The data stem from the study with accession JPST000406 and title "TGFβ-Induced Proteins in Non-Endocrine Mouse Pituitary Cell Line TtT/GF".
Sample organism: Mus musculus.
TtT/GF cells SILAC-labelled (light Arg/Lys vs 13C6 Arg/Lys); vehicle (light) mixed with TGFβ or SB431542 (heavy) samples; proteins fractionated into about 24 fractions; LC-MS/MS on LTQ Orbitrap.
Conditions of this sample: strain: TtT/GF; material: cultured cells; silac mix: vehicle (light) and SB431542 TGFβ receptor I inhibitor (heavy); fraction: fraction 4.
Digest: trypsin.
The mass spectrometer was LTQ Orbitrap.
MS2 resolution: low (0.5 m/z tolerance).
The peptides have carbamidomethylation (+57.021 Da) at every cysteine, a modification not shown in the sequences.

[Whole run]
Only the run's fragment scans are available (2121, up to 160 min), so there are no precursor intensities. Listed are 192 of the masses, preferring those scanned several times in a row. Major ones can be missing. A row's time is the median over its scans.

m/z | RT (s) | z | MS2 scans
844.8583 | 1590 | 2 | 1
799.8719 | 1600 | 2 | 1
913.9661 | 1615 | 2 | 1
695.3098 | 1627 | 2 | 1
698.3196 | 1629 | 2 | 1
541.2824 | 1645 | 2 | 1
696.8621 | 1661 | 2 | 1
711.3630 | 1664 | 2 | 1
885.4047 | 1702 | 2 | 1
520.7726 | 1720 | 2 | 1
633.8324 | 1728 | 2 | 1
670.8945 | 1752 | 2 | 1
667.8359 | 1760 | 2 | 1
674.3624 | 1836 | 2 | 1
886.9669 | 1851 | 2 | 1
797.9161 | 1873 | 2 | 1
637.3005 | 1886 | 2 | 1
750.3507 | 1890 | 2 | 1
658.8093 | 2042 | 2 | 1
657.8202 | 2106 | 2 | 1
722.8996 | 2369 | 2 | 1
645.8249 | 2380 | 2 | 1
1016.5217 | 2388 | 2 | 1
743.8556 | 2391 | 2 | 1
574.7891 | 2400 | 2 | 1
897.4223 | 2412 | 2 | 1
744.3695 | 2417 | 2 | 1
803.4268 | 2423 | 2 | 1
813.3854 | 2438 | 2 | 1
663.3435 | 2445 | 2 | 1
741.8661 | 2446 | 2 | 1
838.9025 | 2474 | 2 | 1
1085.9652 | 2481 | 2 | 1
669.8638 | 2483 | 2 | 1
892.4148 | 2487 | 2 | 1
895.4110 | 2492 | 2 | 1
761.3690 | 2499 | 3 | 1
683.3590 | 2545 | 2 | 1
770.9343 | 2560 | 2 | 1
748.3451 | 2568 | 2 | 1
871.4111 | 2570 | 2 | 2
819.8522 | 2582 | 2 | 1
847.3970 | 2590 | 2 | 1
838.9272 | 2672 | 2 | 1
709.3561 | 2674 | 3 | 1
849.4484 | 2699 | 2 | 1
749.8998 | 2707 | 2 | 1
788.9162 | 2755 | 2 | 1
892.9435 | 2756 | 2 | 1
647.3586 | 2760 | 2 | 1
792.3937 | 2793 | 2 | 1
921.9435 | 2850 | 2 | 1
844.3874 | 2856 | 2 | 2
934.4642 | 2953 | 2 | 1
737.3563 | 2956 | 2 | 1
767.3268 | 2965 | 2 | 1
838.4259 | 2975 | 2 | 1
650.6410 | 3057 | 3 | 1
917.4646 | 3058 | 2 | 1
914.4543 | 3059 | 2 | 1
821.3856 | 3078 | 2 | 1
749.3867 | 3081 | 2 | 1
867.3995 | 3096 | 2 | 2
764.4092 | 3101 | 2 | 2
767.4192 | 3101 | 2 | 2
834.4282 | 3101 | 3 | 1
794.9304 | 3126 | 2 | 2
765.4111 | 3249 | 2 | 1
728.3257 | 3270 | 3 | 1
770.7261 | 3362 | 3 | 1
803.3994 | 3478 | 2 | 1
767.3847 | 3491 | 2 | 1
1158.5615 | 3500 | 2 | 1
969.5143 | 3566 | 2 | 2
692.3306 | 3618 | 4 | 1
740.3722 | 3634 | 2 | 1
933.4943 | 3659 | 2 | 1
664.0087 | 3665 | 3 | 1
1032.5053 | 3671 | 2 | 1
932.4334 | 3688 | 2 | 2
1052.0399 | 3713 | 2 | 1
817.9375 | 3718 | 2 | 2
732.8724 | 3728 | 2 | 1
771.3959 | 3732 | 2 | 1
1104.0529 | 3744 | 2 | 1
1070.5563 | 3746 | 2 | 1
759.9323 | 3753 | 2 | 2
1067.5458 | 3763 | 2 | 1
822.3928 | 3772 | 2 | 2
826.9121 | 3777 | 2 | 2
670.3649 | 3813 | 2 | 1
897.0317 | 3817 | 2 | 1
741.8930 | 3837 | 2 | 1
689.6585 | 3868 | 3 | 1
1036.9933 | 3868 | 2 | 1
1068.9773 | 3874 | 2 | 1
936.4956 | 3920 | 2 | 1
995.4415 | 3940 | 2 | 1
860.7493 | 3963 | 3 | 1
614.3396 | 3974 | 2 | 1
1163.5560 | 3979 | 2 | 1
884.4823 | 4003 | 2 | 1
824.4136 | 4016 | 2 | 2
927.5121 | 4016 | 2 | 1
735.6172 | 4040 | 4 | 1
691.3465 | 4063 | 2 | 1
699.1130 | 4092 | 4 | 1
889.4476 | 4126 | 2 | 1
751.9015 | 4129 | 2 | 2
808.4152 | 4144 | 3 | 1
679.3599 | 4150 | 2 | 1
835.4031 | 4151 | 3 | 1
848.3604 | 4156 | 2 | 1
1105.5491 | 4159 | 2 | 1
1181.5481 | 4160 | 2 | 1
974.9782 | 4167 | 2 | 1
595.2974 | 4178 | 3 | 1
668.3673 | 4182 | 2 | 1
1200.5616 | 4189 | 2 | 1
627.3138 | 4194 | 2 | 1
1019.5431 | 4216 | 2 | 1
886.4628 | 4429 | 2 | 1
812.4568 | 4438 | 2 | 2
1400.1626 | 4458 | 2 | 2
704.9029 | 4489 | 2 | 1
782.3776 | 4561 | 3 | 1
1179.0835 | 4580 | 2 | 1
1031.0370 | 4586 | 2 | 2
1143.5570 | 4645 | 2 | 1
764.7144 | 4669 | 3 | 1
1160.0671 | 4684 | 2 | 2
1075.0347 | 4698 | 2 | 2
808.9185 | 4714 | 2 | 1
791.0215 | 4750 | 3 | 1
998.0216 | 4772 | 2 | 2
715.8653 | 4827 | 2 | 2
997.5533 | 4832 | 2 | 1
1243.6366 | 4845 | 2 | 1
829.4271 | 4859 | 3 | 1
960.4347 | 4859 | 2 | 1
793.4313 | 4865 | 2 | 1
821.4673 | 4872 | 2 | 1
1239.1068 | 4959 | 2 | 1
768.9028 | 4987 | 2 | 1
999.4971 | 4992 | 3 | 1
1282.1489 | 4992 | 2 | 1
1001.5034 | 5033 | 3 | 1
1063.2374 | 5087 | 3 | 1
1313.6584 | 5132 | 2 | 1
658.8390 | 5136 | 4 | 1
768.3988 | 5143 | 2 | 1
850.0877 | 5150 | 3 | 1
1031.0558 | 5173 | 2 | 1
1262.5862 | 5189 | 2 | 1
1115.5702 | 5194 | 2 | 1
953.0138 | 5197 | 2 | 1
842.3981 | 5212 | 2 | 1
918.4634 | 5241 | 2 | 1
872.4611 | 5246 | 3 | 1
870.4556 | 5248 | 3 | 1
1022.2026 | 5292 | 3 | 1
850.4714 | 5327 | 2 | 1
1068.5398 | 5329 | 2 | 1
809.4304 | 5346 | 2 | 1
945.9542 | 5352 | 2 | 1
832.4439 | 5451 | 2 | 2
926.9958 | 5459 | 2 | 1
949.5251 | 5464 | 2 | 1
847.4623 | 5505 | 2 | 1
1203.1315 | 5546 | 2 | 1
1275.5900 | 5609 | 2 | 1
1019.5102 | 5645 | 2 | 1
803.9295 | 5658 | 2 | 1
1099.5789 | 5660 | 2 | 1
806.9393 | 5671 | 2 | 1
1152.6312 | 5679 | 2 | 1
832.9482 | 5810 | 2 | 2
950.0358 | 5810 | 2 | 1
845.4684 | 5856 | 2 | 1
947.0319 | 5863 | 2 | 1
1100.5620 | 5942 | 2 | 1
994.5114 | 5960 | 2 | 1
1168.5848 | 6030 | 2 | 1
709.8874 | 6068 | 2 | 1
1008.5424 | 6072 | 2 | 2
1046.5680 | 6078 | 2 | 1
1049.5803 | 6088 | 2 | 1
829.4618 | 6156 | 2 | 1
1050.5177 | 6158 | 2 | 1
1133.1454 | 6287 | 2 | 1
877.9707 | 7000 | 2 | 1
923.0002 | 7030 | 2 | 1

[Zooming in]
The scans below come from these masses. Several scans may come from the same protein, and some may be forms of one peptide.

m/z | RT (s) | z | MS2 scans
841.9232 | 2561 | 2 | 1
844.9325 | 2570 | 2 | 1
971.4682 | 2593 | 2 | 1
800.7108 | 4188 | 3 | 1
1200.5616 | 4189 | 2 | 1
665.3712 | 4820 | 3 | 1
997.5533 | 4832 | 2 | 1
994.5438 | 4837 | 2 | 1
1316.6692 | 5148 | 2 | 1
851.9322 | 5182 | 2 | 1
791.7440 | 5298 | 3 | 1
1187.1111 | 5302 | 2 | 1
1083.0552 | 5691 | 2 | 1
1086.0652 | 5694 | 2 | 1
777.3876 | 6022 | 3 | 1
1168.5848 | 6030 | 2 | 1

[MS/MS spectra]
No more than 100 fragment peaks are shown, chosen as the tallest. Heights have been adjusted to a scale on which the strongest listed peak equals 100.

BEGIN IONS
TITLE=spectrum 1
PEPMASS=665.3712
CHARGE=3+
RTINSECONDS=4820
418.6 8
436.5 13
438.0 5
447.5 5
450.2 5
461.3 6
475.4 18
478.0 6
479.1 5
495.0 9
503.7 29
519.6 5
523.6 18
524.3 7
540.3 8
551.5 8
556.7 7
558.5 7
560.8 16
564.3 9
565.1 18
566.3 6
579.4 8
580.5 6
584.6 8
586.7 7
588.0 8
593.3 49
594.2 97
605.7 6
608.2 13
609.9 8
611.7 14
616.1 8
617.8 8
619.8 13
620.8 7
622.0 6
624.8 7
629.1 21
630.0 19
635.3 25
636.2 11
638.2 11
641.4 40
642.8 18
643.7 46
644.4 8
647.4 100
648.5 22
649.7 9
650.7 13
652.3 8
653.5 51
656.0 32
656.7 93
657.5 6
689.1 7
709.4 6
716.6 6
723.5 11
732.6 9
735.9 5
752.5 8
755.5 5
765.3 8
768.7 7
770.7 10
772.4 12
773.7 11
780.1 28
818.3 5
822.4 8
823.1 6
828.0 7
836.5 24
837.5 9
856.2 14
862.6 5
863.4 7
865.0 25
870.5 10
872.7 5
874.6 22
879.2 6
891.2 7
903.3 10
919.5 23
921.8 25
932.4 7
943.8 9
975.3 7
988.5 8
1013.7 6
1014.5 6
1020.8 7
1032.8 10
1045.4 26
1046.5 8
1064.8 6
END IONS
Fragment ions: 643.7 [y13++] | 503.7 [b11++] | 780.1 [b16++] | 921.8 [b19++] | 836.5 [b9] | 874.6 [y8] | 475.4 [b10++] | 523.6 [y10++] | 560.8 [b12++] | 436.5 [y4] | 723.5 [b15++] | 837.5 [b9 M+1] | 495.0 [y9++ or b11-H2O++] | 988.5 [y9 or b11-H2O] | 765.3 [b8] | 524.3 [b5]
Candidates, best first:
1. HEAGEALGAIGNPEVLGLLK(+6)	0.99
From: Deoxyhypusine hydroxylase (Dohh, Q99LN9)

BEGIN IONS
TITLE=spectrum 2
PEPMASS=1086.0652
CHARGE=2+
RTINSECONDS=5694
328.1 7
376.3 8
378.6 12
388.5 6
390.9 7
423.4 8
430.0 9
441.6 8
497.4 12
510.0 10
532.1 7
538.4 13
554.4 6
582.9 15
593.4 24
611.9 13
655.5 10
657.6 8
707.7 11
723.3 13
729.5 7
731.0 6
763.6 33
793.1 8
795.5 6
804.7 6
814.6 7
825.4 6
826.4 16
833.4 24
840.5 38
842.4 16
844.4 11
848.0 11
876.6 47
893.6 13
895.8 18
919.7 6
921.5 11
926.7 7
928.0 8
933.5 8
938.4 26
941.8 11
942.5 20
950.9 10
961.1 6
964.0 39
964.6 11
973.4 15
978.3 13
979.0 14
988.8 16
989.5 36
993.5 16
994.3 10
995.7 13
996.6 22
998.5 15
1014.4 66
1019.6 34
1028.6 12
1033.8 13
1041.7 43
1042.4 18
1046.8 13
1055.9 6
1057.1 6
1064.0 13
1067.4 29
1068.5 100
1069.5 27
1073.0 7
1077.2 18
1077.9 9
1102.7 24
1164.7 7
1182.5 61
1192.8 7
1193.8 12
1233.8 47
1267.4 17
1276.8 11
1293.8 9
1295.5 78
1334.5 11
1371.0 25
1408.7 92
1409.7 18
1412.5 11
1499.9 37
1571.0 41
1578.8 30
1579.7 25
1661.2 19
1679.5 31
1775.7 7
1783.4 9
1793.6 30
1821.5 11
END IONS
Fragment ions: 1408.7 [b12] | 1295.5 [b11] | 1182.5 [b10] | 876.6 [y9] | 1233.8 [y12] | 1571.0 [y15] | 964.0 [y18++] | 840.5 [b15++] | 1499.9 [y14] | 989.5 [y10] | 763.6 [y8] | 1578.8 [b14] | 938.4 [b8] | 1371.0 [y13] | 1579.7 [b14 M+1] | 1102.7 [y11] | 593.4 [y6] | 1409.7 [b12 M+1] | 1077.2 [precursor-H2O++] | 842.4 [y16++] | 1028.6 [y19++] | 926.7 [y17-H2O++] | 1775.7 [b16-H2O] | 1164.7 [b10-H2O]
Candidates, best first:
1. DEGWLAEHMLILGITNPAGK(+6)	0.99
From: Phosphoenolpyruvate carboxykinase [GTP], mitochondrial (Pck2, Q8BH04)

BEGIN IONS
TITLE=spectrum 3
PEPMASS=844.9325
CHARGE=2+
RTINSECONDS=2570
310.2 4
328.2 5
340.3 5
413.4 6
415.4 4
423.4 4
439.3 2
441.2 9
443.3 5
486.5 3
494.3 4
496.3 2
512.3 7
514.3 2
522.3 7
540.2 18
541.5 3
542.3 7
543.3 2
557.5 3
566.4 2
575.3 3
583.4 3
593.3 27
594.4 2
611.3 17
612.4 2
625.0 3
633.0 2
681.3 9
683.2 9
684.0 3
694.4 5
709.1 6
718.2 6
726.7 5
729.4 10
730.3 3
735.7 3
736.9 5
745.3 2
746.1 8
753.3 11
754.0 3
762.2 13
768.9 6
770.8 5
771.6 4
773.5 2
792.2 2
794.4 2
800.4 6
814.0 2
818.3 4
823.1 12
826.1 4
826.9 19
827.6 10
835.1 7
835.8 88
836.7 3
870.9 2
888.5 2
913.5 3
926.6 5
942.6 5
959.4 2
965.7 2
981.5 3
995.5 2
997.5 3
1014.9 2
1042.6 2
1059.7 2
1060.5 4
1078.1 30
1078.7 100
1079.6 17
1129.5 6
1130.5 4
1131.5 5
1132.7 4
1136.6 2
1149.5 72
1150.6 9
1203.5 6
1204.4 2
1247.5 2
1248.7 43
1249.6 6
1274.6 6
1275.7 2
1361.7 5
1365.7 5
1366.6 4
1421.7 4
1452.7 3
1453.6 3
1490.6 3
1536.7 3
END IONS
Fragment ions: 1078.7 [y10] | 835.8 [precursor-H2O++] | 1149.5 [y11] | 1248.7 [y12] | 593.3 [b6-H2O] | 540.2 [b5] | 1079.6 [y10 M+1] | 611.3 [b6] | 441.2 [b4] | 1150.6 [y11 M+1] | 681.3 [y13++] | 522.3 [b5-H2O] | 512.3 [a5] | 1274.6 [b13] | 1249.6 [y12 M+1] | 1203.5 [b12] | 1361.7 [y13] | 694.4 [y6] | 1131.5 [y11-H2O] | 328.2 [b3] | 1060.5 [y10-H2O] | 1421.7 [b14] | 310.2 [b3-H2O] | 981.5 [y9] | 583.4 [a6] | 1536.7 [b15] | 794.4 [y15++] | 612.4 [b6 M+1] | 995.5 [b10] | 594.4 [b6-H2O M+1] | 1204.4 [b12 M+1] | 1275.7 [b13 M+1]
Candidates, best first:
1. TPEIVAPESAHAAFDK(+6)	0.99
From: Sphingosine-1-phosphate lyase 1 (Sgpl1, Q8R0X7)

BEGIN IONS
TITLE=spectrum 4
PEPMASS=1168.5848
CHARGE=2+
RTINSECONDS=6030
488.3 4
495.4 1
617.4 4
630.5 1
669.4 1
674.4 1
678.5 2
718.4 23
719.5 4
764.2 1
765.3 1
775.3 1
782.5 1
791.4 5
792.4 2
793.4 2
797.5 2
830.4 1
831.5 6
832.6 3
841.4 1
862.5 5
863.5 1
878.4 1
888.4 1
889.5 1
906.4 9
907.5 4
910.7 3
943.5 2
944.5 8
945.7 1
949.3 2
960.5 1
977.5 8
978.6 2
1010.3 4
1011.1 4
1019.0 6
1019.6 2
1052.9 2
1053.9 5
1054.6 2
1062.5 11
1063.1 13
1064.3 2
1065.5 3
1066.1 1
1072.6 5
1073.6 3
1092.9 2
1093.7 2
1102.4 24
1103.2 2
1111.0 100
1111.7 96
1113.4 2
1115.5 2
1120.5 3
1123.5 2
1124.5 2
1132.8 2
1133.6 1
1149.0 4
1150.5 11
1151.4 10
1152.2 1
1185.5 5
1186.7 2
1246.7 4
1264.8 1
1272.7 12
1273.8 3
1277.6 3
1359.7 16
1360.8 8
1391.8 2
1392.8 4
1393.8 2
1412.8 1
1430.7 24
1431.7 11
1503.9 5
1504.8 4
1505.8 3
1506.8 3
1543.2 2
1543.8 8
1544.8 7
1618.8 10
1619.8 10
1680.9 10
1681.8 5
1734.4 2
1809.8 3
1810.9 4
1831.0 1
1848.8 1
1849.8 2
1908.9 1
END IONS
Fragment ions: 1111.0 [y19++] | 1430.7 [y12] | 718.4 [y5] | 1359.7 [y11] | 1272.7 [y10] | 1062.5 [y18++] | 1431.7 [y12 M+1] | 1680.9 [y14] | 1618.8 [b15] | 1619.8 [b15 M+1] | 906.4 [b8] | 1543.8 [y13] | 1360.8 [y11 M+1] | 944.5 [y7] | 977.5 [b9] | 1544.8 [y13 M+1] | 1019.0 [y17++] | 831.5 [y6] | 1072.6 [y8] | 1185.5 [y9] | 1681.8 [y14 M+1] | 907.5 [b8 M+1] | 719.5 [y5 M+1] | 1392.8 [b13] | 1246.7 [b12-H2O] | 488.3 [y3] | 617.4 [y4] | 1273.8 [y10 M+1] | 1505.8 [b14] | 1073.6 [y8 M+1] | 832.6 [y6 M+1] | 1506.8 [b14 M+1] | 978.6 [b9 M+1] | 1186.7 [y9 M+1] | 1393.8 [b13 M+1] | 1123.5 [a11] | 945.7 [y7 M+1]
Candidates, best first:
1. DPSQVEHLASSLQLITECFR(+6)	0.99
From: Ataxin-10 (Atxn10, P28658)

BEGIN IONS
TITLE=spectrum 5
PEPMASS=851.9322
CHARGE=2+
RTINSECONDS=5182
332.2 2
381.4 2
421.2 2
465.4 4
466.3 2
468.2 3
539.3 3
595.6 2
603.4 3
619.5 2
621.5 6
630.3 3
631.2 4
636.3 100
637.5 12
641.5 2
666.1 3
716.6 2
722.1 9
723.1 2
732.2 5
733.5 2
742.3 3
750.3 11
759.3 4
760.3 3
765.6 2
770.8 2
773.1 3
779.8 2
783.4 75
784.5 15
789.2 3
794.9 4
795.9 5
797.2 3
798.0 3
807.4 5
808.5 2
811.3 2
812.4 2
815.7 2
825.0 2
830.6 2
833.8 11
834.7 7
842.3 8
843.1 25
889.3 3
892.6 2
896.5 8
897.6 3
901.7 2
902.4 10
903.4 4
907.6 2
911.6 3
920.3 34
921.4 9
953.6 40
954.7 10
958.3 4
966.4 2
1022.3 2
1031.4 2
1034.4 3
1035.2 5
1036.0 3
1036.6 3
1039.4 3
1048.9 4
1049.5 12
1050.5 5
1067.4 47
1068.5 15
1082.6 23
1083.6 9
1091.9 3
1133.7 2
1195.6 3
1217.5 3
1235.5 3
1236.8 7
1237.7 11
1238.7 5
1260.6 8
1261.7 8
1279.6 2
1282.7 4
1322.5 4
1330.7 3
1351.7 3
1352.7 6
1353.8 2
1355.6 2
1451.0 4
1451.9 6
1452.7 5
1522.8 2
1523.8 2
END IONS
Fragment ions: 636.3 [y6] | 783.4 [y7] | 1067.4 [b9] | 953.6 [y9] | 920.3 [b8] | 843.1 [precursor-H2O++] | 1082.6 [y10] | 1068.5 [b9 M+1] | 784.5 [y7 M+1] | 637.5 [y6 M+1] | 1049.5 [b9-H2O] | 750.3 [b6] | 902.4 [b8-H2O] | 954.7 [y9 M+1] | 921.4 [b8 M+1] | 722.1 [y13++] | 1083.6 [y10 M+1] | 896.5 [y8] | 1451.9 [b13] | 621.5 [b5] | 807.4 [b7] | 1050.5 [b9-H2O M+1] | 1452.7 [b13 M+1] | 732.2 [b6-H2O] | 903.4 [b8-H2O M+1] | 1282.7 [y12] | 603.4 [b5-H2O] | 1217.5 [b11-H2O] | 539.3 [y5] | 897.6 [y8 M+1] | 468.2 [y4] | 1195.6 [y11] | 1235.5 [b11] | 421.2 [b3] | 1523.8 [b14 M+1] | 1522.8 [b14] | 381.4 [y3] | 808.5 [b7 M+1]
Candidates, best first:
1. LFCSLEGLFPASEAR(+6)	0.99
From: Intercellular adhesion molecule 1 (Icam1, P13597)

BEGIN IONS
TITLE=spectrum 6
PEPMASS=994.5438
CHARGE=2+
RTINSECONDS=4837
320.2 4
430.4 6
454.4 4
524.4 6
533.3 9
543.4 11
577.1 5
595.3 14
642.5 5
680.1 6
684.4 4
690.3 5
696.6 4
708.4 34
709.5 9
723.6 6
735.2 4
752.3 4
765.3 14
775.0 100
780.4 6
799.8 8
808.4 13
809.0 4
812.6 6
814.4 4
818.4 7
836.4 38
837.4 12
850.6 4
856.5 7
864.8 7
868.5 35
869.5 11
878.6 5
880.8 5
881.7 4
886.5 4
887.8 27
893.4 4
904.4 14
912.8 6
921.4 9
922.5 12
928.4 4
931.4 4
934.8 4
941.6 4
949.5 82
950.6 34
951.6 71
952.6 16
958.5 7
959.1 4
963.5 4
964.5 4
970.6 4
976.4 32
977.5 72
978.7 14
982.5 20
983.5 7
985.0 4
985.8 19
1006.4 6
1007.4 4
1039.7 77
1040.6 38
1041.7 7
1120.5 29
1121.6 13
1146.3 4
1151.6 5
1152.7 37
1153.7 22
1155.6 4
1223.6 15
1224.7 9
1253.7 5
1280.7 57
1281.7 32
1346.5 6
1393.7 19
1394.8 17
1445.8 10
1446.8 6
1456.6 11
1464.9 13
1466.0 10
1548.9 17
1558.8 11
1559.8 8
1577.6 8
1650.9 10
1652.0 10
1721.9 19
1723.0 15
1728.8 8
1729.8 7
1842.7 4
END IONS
Against scan 1, the neutral mass is about 6.02 Da lighter. Shared peaks include scan 1's b8 and b9. Shifted by that mass: scan 1's y4 to 430.4, y8 to 868.5.
Fragment ions: 949.5 [b10] | 1039.7 [y10] | 1280.7 [y13] | 1040.6 [y10 M+1] | 836.4 [b9] | 1152.7 [y11] | 868.5 [y8] | 708.4 [b7] | 950.6 [b10 M+1] | 1281.7 [y13 M+1] | 1120.5 [b12] | 1153.7 [y11 M+1] | 982.5 [y9] | 1721.9 [y18] | 985.8 [precursor-H2O++] | 1393.7 [y14] | 1394.8 [y14 M+1] | 1723.0 [y18 M+1] | 1223.6 [y12] | 765.3 [b8] | 595.3 [b6] | 1464.9 [y15] | 808.4 [a9 or b17++] | 1121.6 [b12 M+1] | 837.4 [b9 M+1] | 869.5 [y8 M+1] | 543.4 [y5] | 1558.8 [b16] | 1652.0 [y17 M+1] | 1445.8 [b15] | 1650.9 [y17] | 1466.0 [y15 M+1] | 709.5 [b7 M+1] | 921.4 [a10 or b19++] | 1224.7 [y12 M+1] | 1559.8 [b16 M+1] | 1728.8 [b18] | 983.5 [y9 M+1] | 1729.8 [b18 M+1] | 818.4 [b9-H2O] | 430.4 [y4] | 1006.4 [b11] | 1346.5 [b14] | 690.3 [b7-H2O] | 642.5 [y6] | 850.6 [y8-H2O] | 320.2 [b3-H2O] | 1007.4 [b11 M+1] | 931.4 [b10-H2O]
Candidates, best first:
1. HEAGEALGAIGNPEVLGLLK	0.99
From: Deoxyhypusine hydroxylase (Dohh, Q99LN9)

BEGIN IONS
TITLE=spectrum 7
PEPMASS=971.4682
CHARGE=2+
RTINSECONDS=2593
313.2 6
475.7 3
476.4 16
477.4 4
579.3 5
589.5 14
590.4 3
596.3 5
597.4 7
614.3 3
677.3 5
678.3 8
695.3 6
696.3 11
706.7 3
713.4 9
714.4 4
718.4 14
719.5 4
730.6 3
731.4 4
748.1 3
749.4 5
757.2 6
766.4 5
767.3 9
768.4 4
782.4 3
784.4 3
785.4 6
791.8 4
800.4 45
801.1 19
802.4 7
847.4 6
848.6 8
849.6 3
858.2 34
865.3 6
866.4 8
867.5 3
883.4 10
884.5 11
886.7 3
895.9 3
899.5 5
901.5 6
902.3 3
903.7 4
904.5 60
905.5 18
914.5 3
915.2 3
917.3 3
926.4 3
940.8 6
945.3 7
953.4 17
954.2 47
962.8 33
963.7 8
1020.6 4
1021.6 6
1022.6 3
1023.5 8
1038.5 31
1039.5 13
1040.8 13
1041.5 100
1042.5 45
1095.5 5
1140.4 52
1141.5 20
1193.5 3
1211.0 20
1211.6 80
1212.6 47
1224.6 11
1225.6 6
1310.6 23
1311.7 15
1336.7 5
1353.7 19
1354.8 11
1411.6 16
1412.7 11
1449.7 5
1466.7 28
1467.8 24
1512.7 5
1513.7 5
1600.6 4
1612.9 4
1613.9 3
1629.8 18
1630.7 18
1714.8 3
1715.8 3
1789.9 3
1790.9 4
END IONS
Fragment ions: 1041.5 [y8] | 1211.6 [y10] | 904.5 [y7] | 1140.4 [y9] | 1212.6 [y10 M+1] | 800.4 [y14++] | 1042.5 [y8 M+1] | 858.2 [y15++] | 962.8 [precursor-H2O++] | 1038.5 [b10] | 1466.7 [b14] | 1467.8 [b14 M+1] | 1310.6 [y11] | 1141.5 [y9 M+1] | 1353.7 [b13] | 905.5 [y7 M+1] | 1629.8 [b15] | 1630.7 [b15 M+1] | 476.4 [y3] | 1411.6 [y12] | 1311.7 [y11 M+1] | 718.4 [y5] | 589.5 [y4] | 1039.5 [b10 M+1] | 1354.8 [b13 M+1] | 1412.7 [y12 M+1] | 1224.6 [b12] | 884.5 [b9-NH3] | 883.4 [b9-H2O] | 713.4 [b7-H2O] | 1023.5 [y8-H2O] | 802.4 [b8] | 785.4 [b8-NH3] | 847.4 [y6] | 901.5 [b9] | 313.2 [y2] | 1021.6 [b10-NH3] | 1225.6 [b12 M+1] | 1095.5 [b11] | 1449.7 [b14-NH3] | 1512.7 [y13] | 1336.7 [b13-NH3] | 1513.7 [y13 M+1] | 731.4 [b7] | 1612.9 [b15-NH3] | 1020.6 [b10-H2O] | 477.4 [y3 M+1] | 1790.9 [b16 M+1] | 719.5 [y5 M+1] | 784.4 [b8-H2O] | 1193.5 [y10-H2O] | 1714.8 [y15] | 1789.9 [b16] | 1715.8 [y15 M+1] | 1022.6 [b10-NH3 M+1] | 590.4 [y4 M+1] | 1613.9 [b15-NH3 M+1] | 902.3 [b9 M+1] | 914.5 [y16++] | 614.3 [b6-H2O]
Candidates, best first:
1. NLDSTTVAVHGEEIYCK(+6)	0.99
From: Cysteine and glycine-rich protein 1 (Csrp1, P97315)

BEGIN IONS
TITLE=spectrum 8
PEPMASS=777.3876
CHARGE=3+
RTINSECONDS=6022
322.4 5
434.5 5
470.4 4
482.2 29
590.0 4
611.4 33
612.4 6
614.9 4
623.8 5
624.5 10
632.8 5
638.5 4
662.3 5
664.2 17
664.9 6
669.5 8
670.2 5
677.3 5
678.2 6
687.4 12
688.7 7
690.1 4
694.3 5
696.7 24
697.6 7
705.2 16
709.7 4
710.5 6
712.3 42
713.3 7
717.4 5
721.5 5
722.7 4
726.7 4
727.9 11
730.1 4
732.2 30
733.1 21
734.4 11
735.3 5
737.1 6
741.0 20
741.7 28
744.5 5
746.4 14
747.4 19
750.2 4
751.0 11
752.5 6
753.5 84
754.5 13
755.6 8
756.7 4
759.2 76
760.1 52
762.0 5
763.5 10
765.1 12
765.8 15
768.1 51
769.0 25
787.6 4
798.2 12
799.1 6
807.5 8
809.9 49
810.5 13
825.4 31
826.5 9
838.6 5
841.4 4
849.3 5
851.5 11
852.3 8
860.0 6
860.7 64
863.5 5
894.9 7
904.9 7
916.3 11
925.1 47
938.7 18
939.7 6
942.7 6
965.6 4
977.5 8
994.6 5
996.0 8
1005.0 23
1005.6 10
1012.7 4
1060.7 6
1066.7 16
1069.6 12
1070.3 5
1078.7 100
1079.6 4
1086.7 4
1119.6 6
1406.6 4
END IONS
Relative to scan 4, this peptide measures about 6.01 Da lighter. Shared peaks include scan 4's b9. Moved by the same mass: scan 4's y3 to 482.2, y4 to 611.4, y5 to 712.3, y6 to 825.4, y7 to 938.7.
Fragment ions: 1078.7 [b19++] | 753.5 [b14++] | 860.7 [b16++] | 809.9 [b15++] | 925.1 [b17++] | 712.3 [y5] | 611.4 [y4] | 825.4 [y6] | 482.2 [y3] | 1005.0 [b18++] | 938.7 [y7] | 1066.7 [y8] | 1069.6 [b19-H2O++] | 916.3 [b17-H2O++] | 851.5 [b16-H2O++] | 826.5 [y6 M+1] | 977.5 [b9] | 807.5 [y6-H2O] | 713.3 [y5 M+1] | 939.7 [y7 M+1] | 612.4 [y4 M+1] | 322.4 [y2]
Candidates, best first:
1. DPSQVEHLASSLQLITECFR	0.98
From: Ataxin-10 (Atxn10, P28658)

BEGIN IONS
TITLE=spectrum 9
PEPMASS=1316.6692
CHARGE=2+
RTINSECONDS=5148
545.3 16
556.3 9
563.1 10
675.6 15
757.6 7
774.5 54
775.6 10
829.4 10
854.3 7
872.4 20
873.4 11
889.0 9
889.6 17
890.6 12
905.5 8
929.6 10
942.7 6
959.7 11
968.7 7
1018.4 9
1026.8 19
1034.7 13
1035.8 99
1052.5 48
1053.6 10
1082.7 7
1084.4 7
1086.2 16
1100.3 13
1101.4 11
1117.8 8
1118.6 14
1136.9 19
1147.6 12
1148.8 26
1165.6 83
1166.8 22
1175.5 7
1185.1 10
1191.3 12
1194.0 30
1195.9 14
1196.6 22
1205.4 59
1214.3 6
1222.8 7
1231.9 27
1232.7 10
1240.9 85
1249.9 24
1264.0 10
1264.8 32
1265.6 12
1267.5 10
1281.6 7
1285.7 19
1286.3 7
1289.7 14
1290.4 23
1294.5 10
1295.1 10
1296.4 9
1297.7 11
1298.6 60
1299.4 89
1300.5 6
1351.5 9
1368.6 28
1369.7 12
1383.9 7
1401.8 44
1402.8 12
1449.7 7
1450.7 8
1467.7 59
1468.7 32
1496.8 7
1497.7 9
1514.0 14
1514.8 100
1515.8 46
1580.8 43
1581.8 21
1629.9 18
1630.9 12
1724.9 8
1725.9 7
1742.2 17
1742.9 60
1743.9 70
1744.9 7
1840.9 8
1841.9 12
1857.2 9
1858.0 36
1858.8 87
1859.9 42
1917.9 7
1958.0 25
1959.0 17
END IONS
Fragment ions: 1514.8 [y13] | 1035.8 [y18++] | 1858.8 [b16] | 1240.9 [b22++] | 1165.6 [y10] | 1743.9 [b15] | 1742.9 [y15] | 1205.4 [b21++] | 1467.7 [b13] | 774.5 [y7] | 1052.5 [y9] | 1515.8 [y13 M+1] | 1401.8 [y12] | 1580.8 [b14] | 1859.9 [b16 M+1] | 1858.0 [y16] | 1468.7 [b13 M+1] | 1264.8 [y11] | 1194.0 [y21++] | 1368.6 [b12] | 1958.0 [b17] | 1581.8 [b14 M+1] | 872.4 [b8-H2O] | 1629.9 [y14] | 1959.0 [b17 M+1] | 545.3 [b5-H2O] | 1086.2 [y19++] | 1118.6 [b10] | 1630.9 [y14 M+1] | 1402.8 [y12 M+1] | 1147.6 [y10-H2O] | 1369.7 [b12 M+1] | 1841.9 [b16-NH3] | 563.1 [b5] | 775.6 [y7 M+1] | 1053.6 [y9 M+1] | 929.6 [y16++] | 1351.5 [b12-NH3] | 1450.7 [b13-NH3] | 1840.9 [y16-NH3 or b16-H2O] | 1724.9 [y15-H2O] | 1744.9 [b15 M+1] | 1496.8 [y13-H2O] | 1449.7 [b13-H2O] | 1383.9 [y12-H2O]
Candidates, best first:
1. VFNTTPDDLDLHVIYDVSHNIAK(+6)	0.99
From: RNA-splicing ligase RtcB homolog (Rtcb, Q99LF4)

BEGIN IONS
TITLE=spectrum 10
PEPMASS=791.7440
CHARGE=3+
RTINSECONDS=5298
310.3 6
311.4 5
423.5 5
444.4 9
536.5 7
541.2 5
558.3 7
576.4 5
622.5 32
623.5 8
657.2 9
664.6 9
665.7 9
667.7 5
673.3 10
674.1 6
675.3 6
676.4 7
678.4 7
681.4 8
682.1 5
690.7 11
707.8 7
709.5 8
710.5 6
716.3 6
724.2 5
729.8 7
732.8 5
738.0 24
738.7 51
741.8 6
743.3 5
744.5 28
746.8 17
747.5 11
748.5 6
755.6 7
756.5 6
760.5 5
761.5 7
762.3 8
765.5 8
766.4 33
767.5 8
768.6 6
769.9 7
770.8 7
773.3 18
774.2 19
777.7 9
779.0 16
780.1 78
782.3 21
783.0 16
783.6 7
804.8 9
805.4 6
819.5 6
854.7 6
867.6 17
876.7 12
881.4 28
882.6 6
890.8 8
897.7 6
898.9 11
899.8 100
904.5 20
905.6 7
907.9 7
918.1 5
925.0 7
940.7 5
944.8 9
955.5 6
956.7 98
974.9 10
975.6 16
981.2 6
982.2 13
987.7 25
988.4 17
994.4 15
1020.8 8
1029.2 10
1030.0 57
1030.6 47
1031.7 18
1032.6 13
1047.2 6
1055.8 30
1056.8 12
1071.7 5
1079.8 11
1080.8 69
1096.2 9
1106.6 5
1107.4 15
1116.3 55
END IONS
Fragment ions: 899.8 [y16++] | 956.7 [y17++] | 1080.8 [y19++] | 1030.0 [y18++] | 1116.3 [y20++] | 766.4 [y7] | 622.5 [y5] | 881.4 [y8] | 738.0 [b14-H2O++] | 867.6 [b17-H2O++] | 994.4 [y9] | 876.7 [b17++] | 690.7 [b13++] | 673.3 [b7 or y12++] | 804.8 [b15++] | 623.5 [y5 M+1] | 709.5 [y6] | 767.5 [y7 M+1] | 925.0 [b18++] | 558.3 [b6-H2O] | 576.4 [b6]
Candidates, best first:
1. AAATFNPELITHILDGSPENTR(+6)	0.99
From: Peroxisomal acyl-coenzyme A oxidase 1 (Acox1, Q9R0H0)

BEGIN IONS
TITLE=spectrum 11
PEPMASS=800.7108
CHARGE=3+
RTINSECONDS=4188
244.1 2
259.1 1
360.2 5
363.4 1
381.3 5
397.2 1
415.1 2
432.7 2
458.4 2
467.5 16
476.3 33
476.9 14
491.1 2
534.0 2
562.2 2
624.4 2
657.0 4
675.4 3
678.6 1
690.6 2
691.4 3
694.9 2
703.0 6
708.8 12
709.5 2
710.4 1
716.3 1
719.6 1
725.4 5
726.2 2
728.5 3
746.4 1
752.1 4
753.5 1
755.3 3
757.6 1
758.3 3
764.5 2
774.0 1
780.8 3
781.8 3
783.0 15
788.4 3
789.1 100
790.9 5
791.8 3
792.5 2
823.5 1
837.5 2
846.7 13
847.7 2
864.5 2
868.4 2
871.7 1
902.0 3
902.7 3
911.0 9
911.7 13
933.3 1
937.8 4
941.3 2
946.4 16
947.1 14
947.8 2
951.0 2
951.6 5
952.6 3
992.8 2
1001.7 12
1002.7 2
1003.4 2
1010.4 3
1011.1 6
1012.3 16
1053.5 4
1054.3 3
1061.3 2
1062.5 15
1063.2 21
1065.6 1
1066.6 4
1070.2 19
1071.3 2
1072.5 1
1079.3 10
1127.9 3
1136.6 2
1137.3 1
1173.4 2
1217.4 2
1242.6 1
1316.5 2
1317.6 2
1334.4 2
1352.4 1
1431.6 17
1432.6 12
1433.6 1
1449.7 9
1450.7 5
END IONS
Fragment ions: 476.3 [y8++ or b8++] | 1070.2 [b18-H2O++] | 1431.6 [b12-H2O or y12-H2O] | 946.4 [y16++] | 1012.3 [y17++] | 1062.5 [y18++] | 846.7 [y14++] | 1001.7 [b17-H2O++] | 708.8 [y18+++] | 1079.3 [b18++] | 1449.7 [b12 or y12] | 911.0 [y15++] | 381.3 [y3] | 360.2 [b3-H2O] | 657.0 [y11++] | 1066.6 [y9] | 1010.4 [b17++] | 691.4 [b6-H2O] | 562.2 [b5-H2O] | 709.5 [b6] | 534.0 [y9++] | 624.4 [y5] | 710.4 [b6 M+1]
Candidates, best first:
1. EFTMAEIEHFVDPTEKDHPK	0.99
From: Glycine--tRNA ligase (Gars1, Q9CZD3)

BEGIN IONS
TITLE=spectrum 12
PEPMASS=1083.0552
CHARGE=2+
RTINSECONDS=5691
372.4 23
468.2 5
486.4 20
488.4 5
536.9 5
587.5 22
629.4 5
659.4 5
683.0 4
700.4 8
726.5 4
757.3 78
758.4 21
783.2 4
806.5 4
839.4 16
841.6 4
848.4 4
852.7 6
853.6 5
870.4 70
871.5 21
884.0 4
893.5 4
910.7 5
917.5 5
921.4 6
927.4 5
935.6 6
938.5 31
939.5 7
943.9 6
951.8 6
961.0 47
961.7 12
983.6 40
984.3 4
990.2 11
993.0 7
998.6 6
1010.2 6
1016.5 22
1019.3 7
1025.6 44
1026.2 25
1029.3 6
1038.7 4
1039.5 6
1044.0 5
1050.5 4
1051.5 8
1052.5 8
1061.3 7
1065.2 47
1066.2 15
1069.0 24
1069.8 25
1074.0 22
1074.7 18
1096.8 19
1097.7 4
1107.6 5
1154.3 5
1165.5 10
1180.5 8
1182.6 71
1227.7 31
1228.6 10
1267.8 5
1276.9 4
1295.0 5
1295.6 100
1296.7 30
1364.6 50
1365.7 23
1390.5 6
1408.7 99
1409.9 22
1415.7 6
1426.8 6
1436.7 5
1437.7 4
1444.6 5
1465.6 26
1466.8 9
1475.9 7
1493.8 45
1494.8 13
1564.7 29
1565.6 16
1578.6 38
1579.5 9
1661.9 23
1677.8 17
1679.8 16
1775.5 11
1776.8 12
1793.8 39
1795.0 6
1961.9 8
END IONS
Relative to scan 2, this peptide measures about 6.02 Da lighter. Recurring here: that scan's b8, b10, b11, b12 and b14. Moved by the same mass: scan 2's y6 to 587.5, y8 to 757.3, y9 to 870.4, y10 to 983.6, y11 to 1096.8.
Fragment ions: 1295.6 [b11] | 1408.7 [b12] | 757.3 [y8] | 1182.6 [b10] | 870.4 [y9] | 1364.6 [y13] | 961.0 [y18++] | 1493.8 [y14] | 1025.6 [y19++] | 983.6 [y10] | 1793.8 [b16] | 1578.6 [b14] | 1227.7 [y12] | 938.5 [b8] | 1296.7 [b11 M+1] | 1564.7 [y15] | 1465.6 [b13] | 1365.7 [y13 M+1] | 1661.9 [b15-H2O] | 372.4 [y4] | 1074.0 [precursor-H2O++] | 587.5 [y6] | 1016.5 [y19-H2O++] | 871.5 [y9 M+1] | 758.4 [y8 M+1] | 486.4 [y5] | 1096.8 [y11] | 1677.8 [y16] | 1565.6 [y15 M+1] | 1679.8 [b15] | 839.4 [y16++] | 1494.8 [y14 M+1] | 1776.8 [b16-NH3] | 1228.6 [y12 M+1] | 1579.5 [b14 M+1] | 1051.5 [b9-H2O] | 1961.9 [b18] | 700.4 [y7] | 939.5 [b8 M+1] | 1390.5 [b12-H2O] | 1795.0 [b16 M+1] | 468.2 [y5-H2O] | 1097.7 [y11 M+1]
Candidates, best first:
1. DEGWLAEHMLILGITNPAGK	0.99
From: Phosphoenolpyruvate carboxykinase [GTP], mitochondrial (Pck2, Q8BH04)

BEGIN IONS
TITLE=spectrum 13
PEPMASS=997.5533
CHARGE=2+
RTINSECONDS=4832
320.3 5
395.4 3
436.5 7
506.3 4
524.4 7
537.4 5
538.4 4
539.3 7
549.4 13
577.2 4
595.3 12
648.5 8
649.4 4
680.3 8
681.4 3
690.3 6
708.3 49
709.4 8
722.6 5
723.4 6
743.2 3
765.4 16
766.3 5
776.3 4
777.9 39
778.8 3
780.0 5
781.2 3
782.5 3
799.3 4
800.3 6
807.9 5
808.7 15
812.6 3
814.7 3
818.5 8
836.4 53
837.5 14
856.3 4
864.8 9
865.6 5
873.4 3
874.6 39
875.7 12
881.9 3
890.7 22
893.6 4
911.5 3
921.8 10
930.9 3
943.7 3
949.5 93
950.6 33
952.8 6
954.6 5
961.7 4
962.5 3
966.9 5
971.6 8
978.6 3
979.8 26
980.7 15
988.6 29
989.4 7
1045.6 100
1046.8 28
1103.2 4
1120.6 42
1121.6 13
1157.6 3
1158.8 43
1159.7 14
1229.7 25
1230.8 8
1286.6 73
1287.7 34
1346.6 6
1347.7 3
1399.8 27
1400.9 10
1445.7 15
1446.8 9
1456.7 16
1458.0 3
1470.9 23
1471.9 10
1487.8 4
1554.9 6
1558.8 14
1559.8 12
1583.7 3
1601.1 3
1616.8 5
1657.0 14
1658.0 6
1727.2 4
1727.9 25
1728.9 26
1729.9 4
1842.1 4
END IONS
The same neutral mass as scan 1, in a different charge state and at about the same time. Recurring here: scan 1's b5, b8, b9, b19++ and y8.
Fragment ions: 1045.6 [y10] | 949.5 [b10] | 1286.6 [y13] | 836.4 [b9] | 708.3 [b7] | 1158.8 [y11] | 1120.6 [b12] | 874.6 [y8] | 1287.7 [y13 M+1] | 950.6 [b10 M+1] | 988.6 [y9] | 1046.8 [y10 M+1] | 1399.8 [y14] | 1728.9 [b18] | 1229.7 [y12] | 1727.9 [y18] | 1470.9 [y15] | 765.4 [b8] | 1445.7 [b15] | 1657.0 [y17] | 1159.7 [y11 M+1] | 1558.8 [b16] | 837.5 [b9 M+1] | 549.4 [y5] | 1121.6 [b12 M+1] | 875.7 [y8 M+1] | 595.3 [b6] | 1559.8 [b16 M+1] | 921.8 [b19++] | 1471.9 [y15 M+1] | 1400.9 [y14 M+1] | 1446.8 [b15 M+1] | 709.4 [b7 M+1] | 818.5 [b9-H2O] | 971.6 [y9-NH3] | 680.3 [a7] | 1230.8 [y12 M+1] | 648.5 [y6] | 524.4 [b5] | 1658.0 [y17 M+1] | 690.3 [b7-H2O] | 1346.6 [b14] | 320.3 [b3-H2O] | 766.3 [b8 M+1] | 1729.9 [b18 M+1] | 577.2 [b6-H2O] | 649.4 [y6 M+1] | 506.3 [b5-H2O] | 1347.7 [b14 M+1]
Candidates, best first:
1. HEAGEALGAIGNPEVLGLLK(+6)	0.99
From: Deoxyhypusine hydroxylase (Dohh, Q99LN9)

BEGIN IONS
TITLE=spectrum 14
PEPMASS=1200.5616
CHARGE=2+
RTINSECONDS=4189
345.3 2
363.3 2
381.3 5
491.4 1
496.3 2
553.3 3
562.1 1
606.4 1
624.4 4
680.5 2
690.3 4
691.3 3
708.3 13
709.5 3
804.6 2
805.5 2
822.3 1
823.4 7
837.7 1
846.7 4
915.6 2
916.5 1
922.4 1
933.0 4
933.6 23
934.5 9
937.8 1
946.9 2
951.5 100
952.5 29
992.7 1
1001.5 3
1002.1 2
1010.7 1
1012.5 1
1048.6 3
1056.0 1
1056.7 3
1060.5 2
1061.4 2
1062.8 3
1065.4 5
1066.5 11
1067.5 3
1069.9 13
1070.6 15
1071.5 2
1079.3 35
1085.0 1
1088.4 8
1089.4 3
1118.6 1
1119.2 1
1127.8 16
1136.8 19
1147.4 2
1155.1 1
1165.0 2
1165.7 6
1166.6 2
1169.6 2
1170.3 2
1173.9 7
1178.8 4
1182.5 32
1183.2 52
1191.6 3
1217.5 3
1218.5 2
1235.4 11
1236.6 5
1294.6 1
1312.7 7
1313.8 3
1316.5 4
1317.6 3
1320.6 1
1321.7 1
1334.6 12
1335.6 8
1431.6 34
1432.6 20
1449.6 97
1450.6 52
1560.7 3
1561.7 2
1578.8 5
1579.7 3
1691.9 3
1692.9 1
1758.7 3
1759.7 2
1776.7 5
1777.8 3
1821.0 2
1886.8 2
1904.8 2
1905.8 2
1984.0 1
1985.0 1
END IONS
The same neutral mass as scan 11, in a different charge state and at about the same time. Shared peaks include scan 11's b18++, y3, y5 and y9.
Fragment ions: 951.5 [y8] | 1449.6 [y12 or b12] | 1079.3 [b18++] | 1431.6 [b12-H2O] | 952.5 [y8 M+1] | 933.6 [y8-H2O or b8-H2O] | 1070.6 [b9-H2O or b18-NH3++] | 1069.9 [b18-H2O++] | 1334.6 [b11] | 1235.4 [b10] | 1066.5 [y9] | 1335.6 [b11 M+1] | 1088.4 [b9] | 1312.7 [y11] | 1165.7 [y10] | 1776.7 [b15] | 1578.8 [y13] | 381.3 [y3] | 1236.6 [b10 M+1] | 1316.5 [b11-H2O] | 624.4 [y5] | 1777.8 [b15 M+1] | 1048.6 [y9-H2O] | 1560.7 [y13-H2O] | 1313.8 [y11 M+1] | 1217.5 [b10-H2O] | 1067.5 [y9 M+1] | 1089.4 [b9 M+1] | 1191.6 [precursor-H2O++] | 1579.7 [y13 M+1] | 1691.9 [y14] | 1758.7 [b15-H2O] | 1166.6 [y10 M+1] | 1060.5 [a9] | 1904.8 [b16] | 363.3 [y3-H2O] | 1886.8 [b16-H2O] | 1759.7 [b15-H2O M+1] | 1905.8 [b16 M+1] | 496.3 [y4] | 1692.9 [y14 M+1]
Candidates, best first:
1. EFTMAEIEHFVDPTEKDHPK	0.99
From: Glycine--tRNA ligase (Gars1, Q9CZD3)

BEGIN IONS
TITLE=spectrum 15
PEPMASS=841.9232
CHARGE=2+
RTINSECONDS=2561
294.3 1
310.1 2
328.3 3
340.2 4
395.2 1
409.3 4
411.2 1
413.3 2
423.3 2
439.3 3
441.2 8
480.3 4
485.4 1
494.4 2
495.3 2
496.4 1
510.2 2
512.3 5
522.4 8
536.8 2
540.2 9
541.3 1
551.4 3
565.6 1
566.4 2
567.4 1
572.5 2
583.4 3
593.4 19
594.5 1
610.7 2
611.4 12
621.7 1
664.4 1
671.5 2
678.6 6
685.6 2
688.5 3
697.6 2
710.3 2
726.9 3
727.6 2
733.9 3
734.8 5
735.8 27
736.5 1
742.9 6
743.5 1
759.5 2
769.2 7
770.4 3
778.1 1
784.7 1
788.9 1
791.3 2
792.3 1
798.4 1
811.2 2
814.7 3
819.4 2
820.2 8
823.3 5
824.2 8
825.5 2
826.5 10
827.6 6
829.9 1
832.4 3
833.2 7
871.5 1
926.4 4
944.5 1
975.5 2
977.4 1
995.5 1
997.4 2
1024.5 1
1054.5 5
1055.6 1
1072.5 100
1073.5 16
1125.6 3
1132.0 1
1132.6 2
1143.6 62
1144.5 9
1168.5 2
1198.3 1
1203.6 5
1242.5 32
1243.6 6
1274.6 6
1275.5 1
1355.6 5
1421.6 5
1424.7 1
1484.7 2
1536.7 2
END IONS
Against scan 3, this peptide measures about 6.02 Da lighter. The peaks in common include scan 3's b3, b4, b5, b6, b12, b13, b14 and b15. Shifted by that mass, divided by the ion's charge: that scan's y10 to 1072.5, y11 to 1143.6, y12 to 1242.5, y13 to 1355.6, y13++ to 678.6.
Fragment ions: 1072.5 [y10] | 1143.6 [y11] | 1242.5 [y12] | 593.4 [b6-H2O] | 1073.5 [y10 M+1] | 611.4 [b6] | 540.2 [b5] | 1144.5 [y11 M+1] | 522.4 [b5-H2O] | 441.2 [b4] | 1274.6 [b13] | 1243.6 [y12 M+1] | 742.9 [y14++] | 678.6 [y13++] | 512.3 [a5] | 1355.6 [y13] | 1421.6 [b14] | 1054.5 [y10-H2O] | 1203.6 [b12] | 480.3 [y4] | 409.3 [y3] | 328.3 [b3] | 1125.6 [y11-H2O] | 583.4 [a6] | 551.4 [y5] | 423.3 [b4-H2O] | 413.3 [a4] | 1536.7 [b15] | 759.5 [y7] | 1132.6 [b11] | 791.3 [y15++] | 536.8 [y10++] | 594.5 [b6-H2O M+1] | 541.3 [b5 M+1] | 1055.6 [y10-H2O M+1] | 1275.5 [b13 M+1]
Candidates, best first:
1. TPEIVAPESAHAAFDK	0.99
From: Sphingosine-1-phosphate lyase 1 (Sgpl1, Q8R0X7)

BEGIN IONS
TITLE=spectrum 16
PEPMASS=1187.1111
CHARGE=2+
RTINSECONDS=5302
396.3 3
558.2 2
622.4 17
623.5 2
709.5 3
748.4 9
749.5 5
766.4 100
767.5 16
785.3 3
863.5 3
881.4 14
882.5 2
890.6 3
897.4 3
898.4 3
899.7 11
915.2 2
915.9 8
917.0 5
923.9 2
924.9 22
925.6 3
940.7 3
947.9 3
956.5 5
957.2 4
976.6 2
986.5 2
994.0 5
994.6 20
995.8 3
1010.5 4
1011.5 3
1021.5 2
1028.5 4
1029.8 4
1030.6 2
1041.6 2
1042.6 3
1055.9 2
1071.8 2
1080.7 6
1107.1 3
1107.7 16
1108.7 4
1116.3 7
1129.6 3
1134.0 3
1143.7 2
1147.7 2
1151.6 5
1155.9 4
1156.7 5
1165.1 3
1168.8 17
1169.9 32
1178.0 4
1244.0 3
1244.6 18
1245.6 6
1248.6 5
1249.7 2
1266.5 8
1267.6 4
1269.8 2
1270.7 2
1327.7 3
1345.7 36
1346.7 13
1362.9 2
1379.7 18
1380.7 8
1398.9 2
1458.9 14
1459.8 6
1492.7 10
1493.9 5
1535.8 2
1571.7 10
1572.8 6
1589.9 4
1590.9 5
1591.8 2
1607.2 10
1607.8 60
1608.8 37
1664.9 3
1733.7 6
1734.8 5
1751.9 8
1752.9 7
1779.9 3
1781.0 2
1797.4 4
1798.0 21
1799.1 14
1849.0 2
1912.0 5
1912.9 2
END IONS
Same neutral mass as scan 10, in a different charge state and at about the same time. Recurring here: that scan's y5, y6, y7, y8, y9, y16++, y19++ and y20++.
Fragment ions: 766.4 [y7] | 1607.8 [b15] | 1608.8 [b15 M+1] | 1345.7 [y12] | 924.9 [b18++] | 1798.0 [y16] | 994.6 [y9] | 1379.7 [b13] | 1244.6 [y11] | 622.4 [y5] | 767.5 [y7 M+1] | 1107.7 [y10] | 1458.9 [y13] | 881.4 [y8] | 1799.1 [y16 M+1] | 1346.7 [y12 M+1] | 899.7 [y16++] | 1492.7 [b14] | 1571.7 [y14] | 748.4 [y7-H2O] | 1266.5 [b12] | 1751.9 [b17] | 1380.7 [b13 M+1] | 1116.3 [y20++] | 1752.9 [b17 M+1] | 1080.7 [y19++] | 1459.8 [y13 M+1] | 1245.6 [y11 M+1] | 1572.8 [y14 M+1] | 1493.9 [b14 M+1] | 749.5 [y7-H2O M+1] | 1912.0 [y17] | 1248.6 [b12-H2O] | 1590.9 [b15-NH3] | 1108.7 [y10 M+1] | 1010.5 [b10-H2O] | 1267.6 [b12 M+1] | 1028.5 [b10] | 1589.9 [b15-H2O] | 709.5 [y6] | 396.3 [y3] | 995.8 [y9 M+1] | 785.3 [b8-NH3] | 1779.9 [y16-H2O] | 898.4 [b9-NH3] | 1664.9 [b16] | 1129.6 [b11] | 897.4 [b9-H2O] | 1327.7 [y12-H2O] | 623.5 [y5 M+1] | 1912.9 [y17 M+1] | 882.5 [y8 M+1] | 1362.9 [b13-NH3] | 1591.8 [b15-NH3 M+1] | 1849.0 [b18] | 558.2 [b6-H2O]
Candidates, best first:
1. AAATFNPELITHILDGSPENTR(+6)	0.99
From: Peroxisomal acyl-coenzyme A oxidase 1 (Acox1, Q9R0H0)

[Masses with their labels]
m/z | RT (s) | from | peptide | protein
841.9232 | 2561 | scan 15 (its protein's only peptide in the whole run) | TPEIVAPESAHAAFDK | Sgpl1 (rests on one peptide)
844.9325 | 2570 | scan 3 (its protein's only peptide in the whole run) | TPEIVAPESAHAAFDK(+6) | Sgpl1 (rests on one peptide)
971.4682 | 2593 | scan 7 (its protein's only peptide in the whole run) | NLDSTTVAVHGEEIYCK(+6) | Csrp1 (rests on one peptide)
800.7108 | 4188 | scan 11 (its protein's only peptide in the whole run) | EFTMAEIEHFVDPTEKDHPK | Gars1 (rests on one peptide)
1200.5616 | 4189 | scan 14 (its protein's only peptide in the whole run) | EFTMAEIEHFVDPTEKDHPK | Gars1 (rests on one peptide)
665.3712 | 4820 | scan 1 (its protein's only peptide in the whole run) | HEAGEALGAIGNPEVLGLLK(+6) | Dohh (rests on one peptide)
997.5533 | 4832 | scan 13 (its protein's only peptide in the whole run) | HEAGEALGAIGNPEVLGLLK(+6) | Dohh (rests on one peptide)
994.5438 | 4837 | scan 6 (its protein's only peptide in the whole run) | HEAGEALGAIGNPEVLGLLK | Dohh (rests on one peptide)
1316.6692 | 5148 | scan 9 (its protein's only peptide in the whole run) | VFNTTPDDLDLHVIYDVSHNIAK(+6) | Rtcb (rests on one peptide)
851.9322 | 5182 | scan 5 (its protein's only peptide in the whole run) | LFCSLEGLFPASEAR(+6) | Icam1 (rests on one peptide)
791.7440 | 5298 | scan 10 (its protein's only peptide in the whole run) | AAATFNPELITHILDGSPENTR(+6) | Acox1 (rests on one peptide)
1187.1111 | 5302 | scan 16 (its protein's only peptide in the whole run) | AAATFNPELITHILDGSPENTR(+6) | Acox1 (rests on one peptide)
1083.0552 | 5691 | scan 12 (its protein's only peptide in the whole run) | DEGWLAEHMLILGITNPAGK | Pck2 (rests on one peptide)
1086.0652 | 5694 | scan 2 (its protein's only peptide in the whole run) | DEGWLAEHMLILGITNPAGK(+6) | Pck2 (rests on one peptide)
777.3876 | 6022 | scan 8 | DPSQVEHLASSLQLITECFR | Atxn10
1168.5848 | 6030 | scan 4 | DPSQVEHLASSLQLITECFR(+6) | Atxn10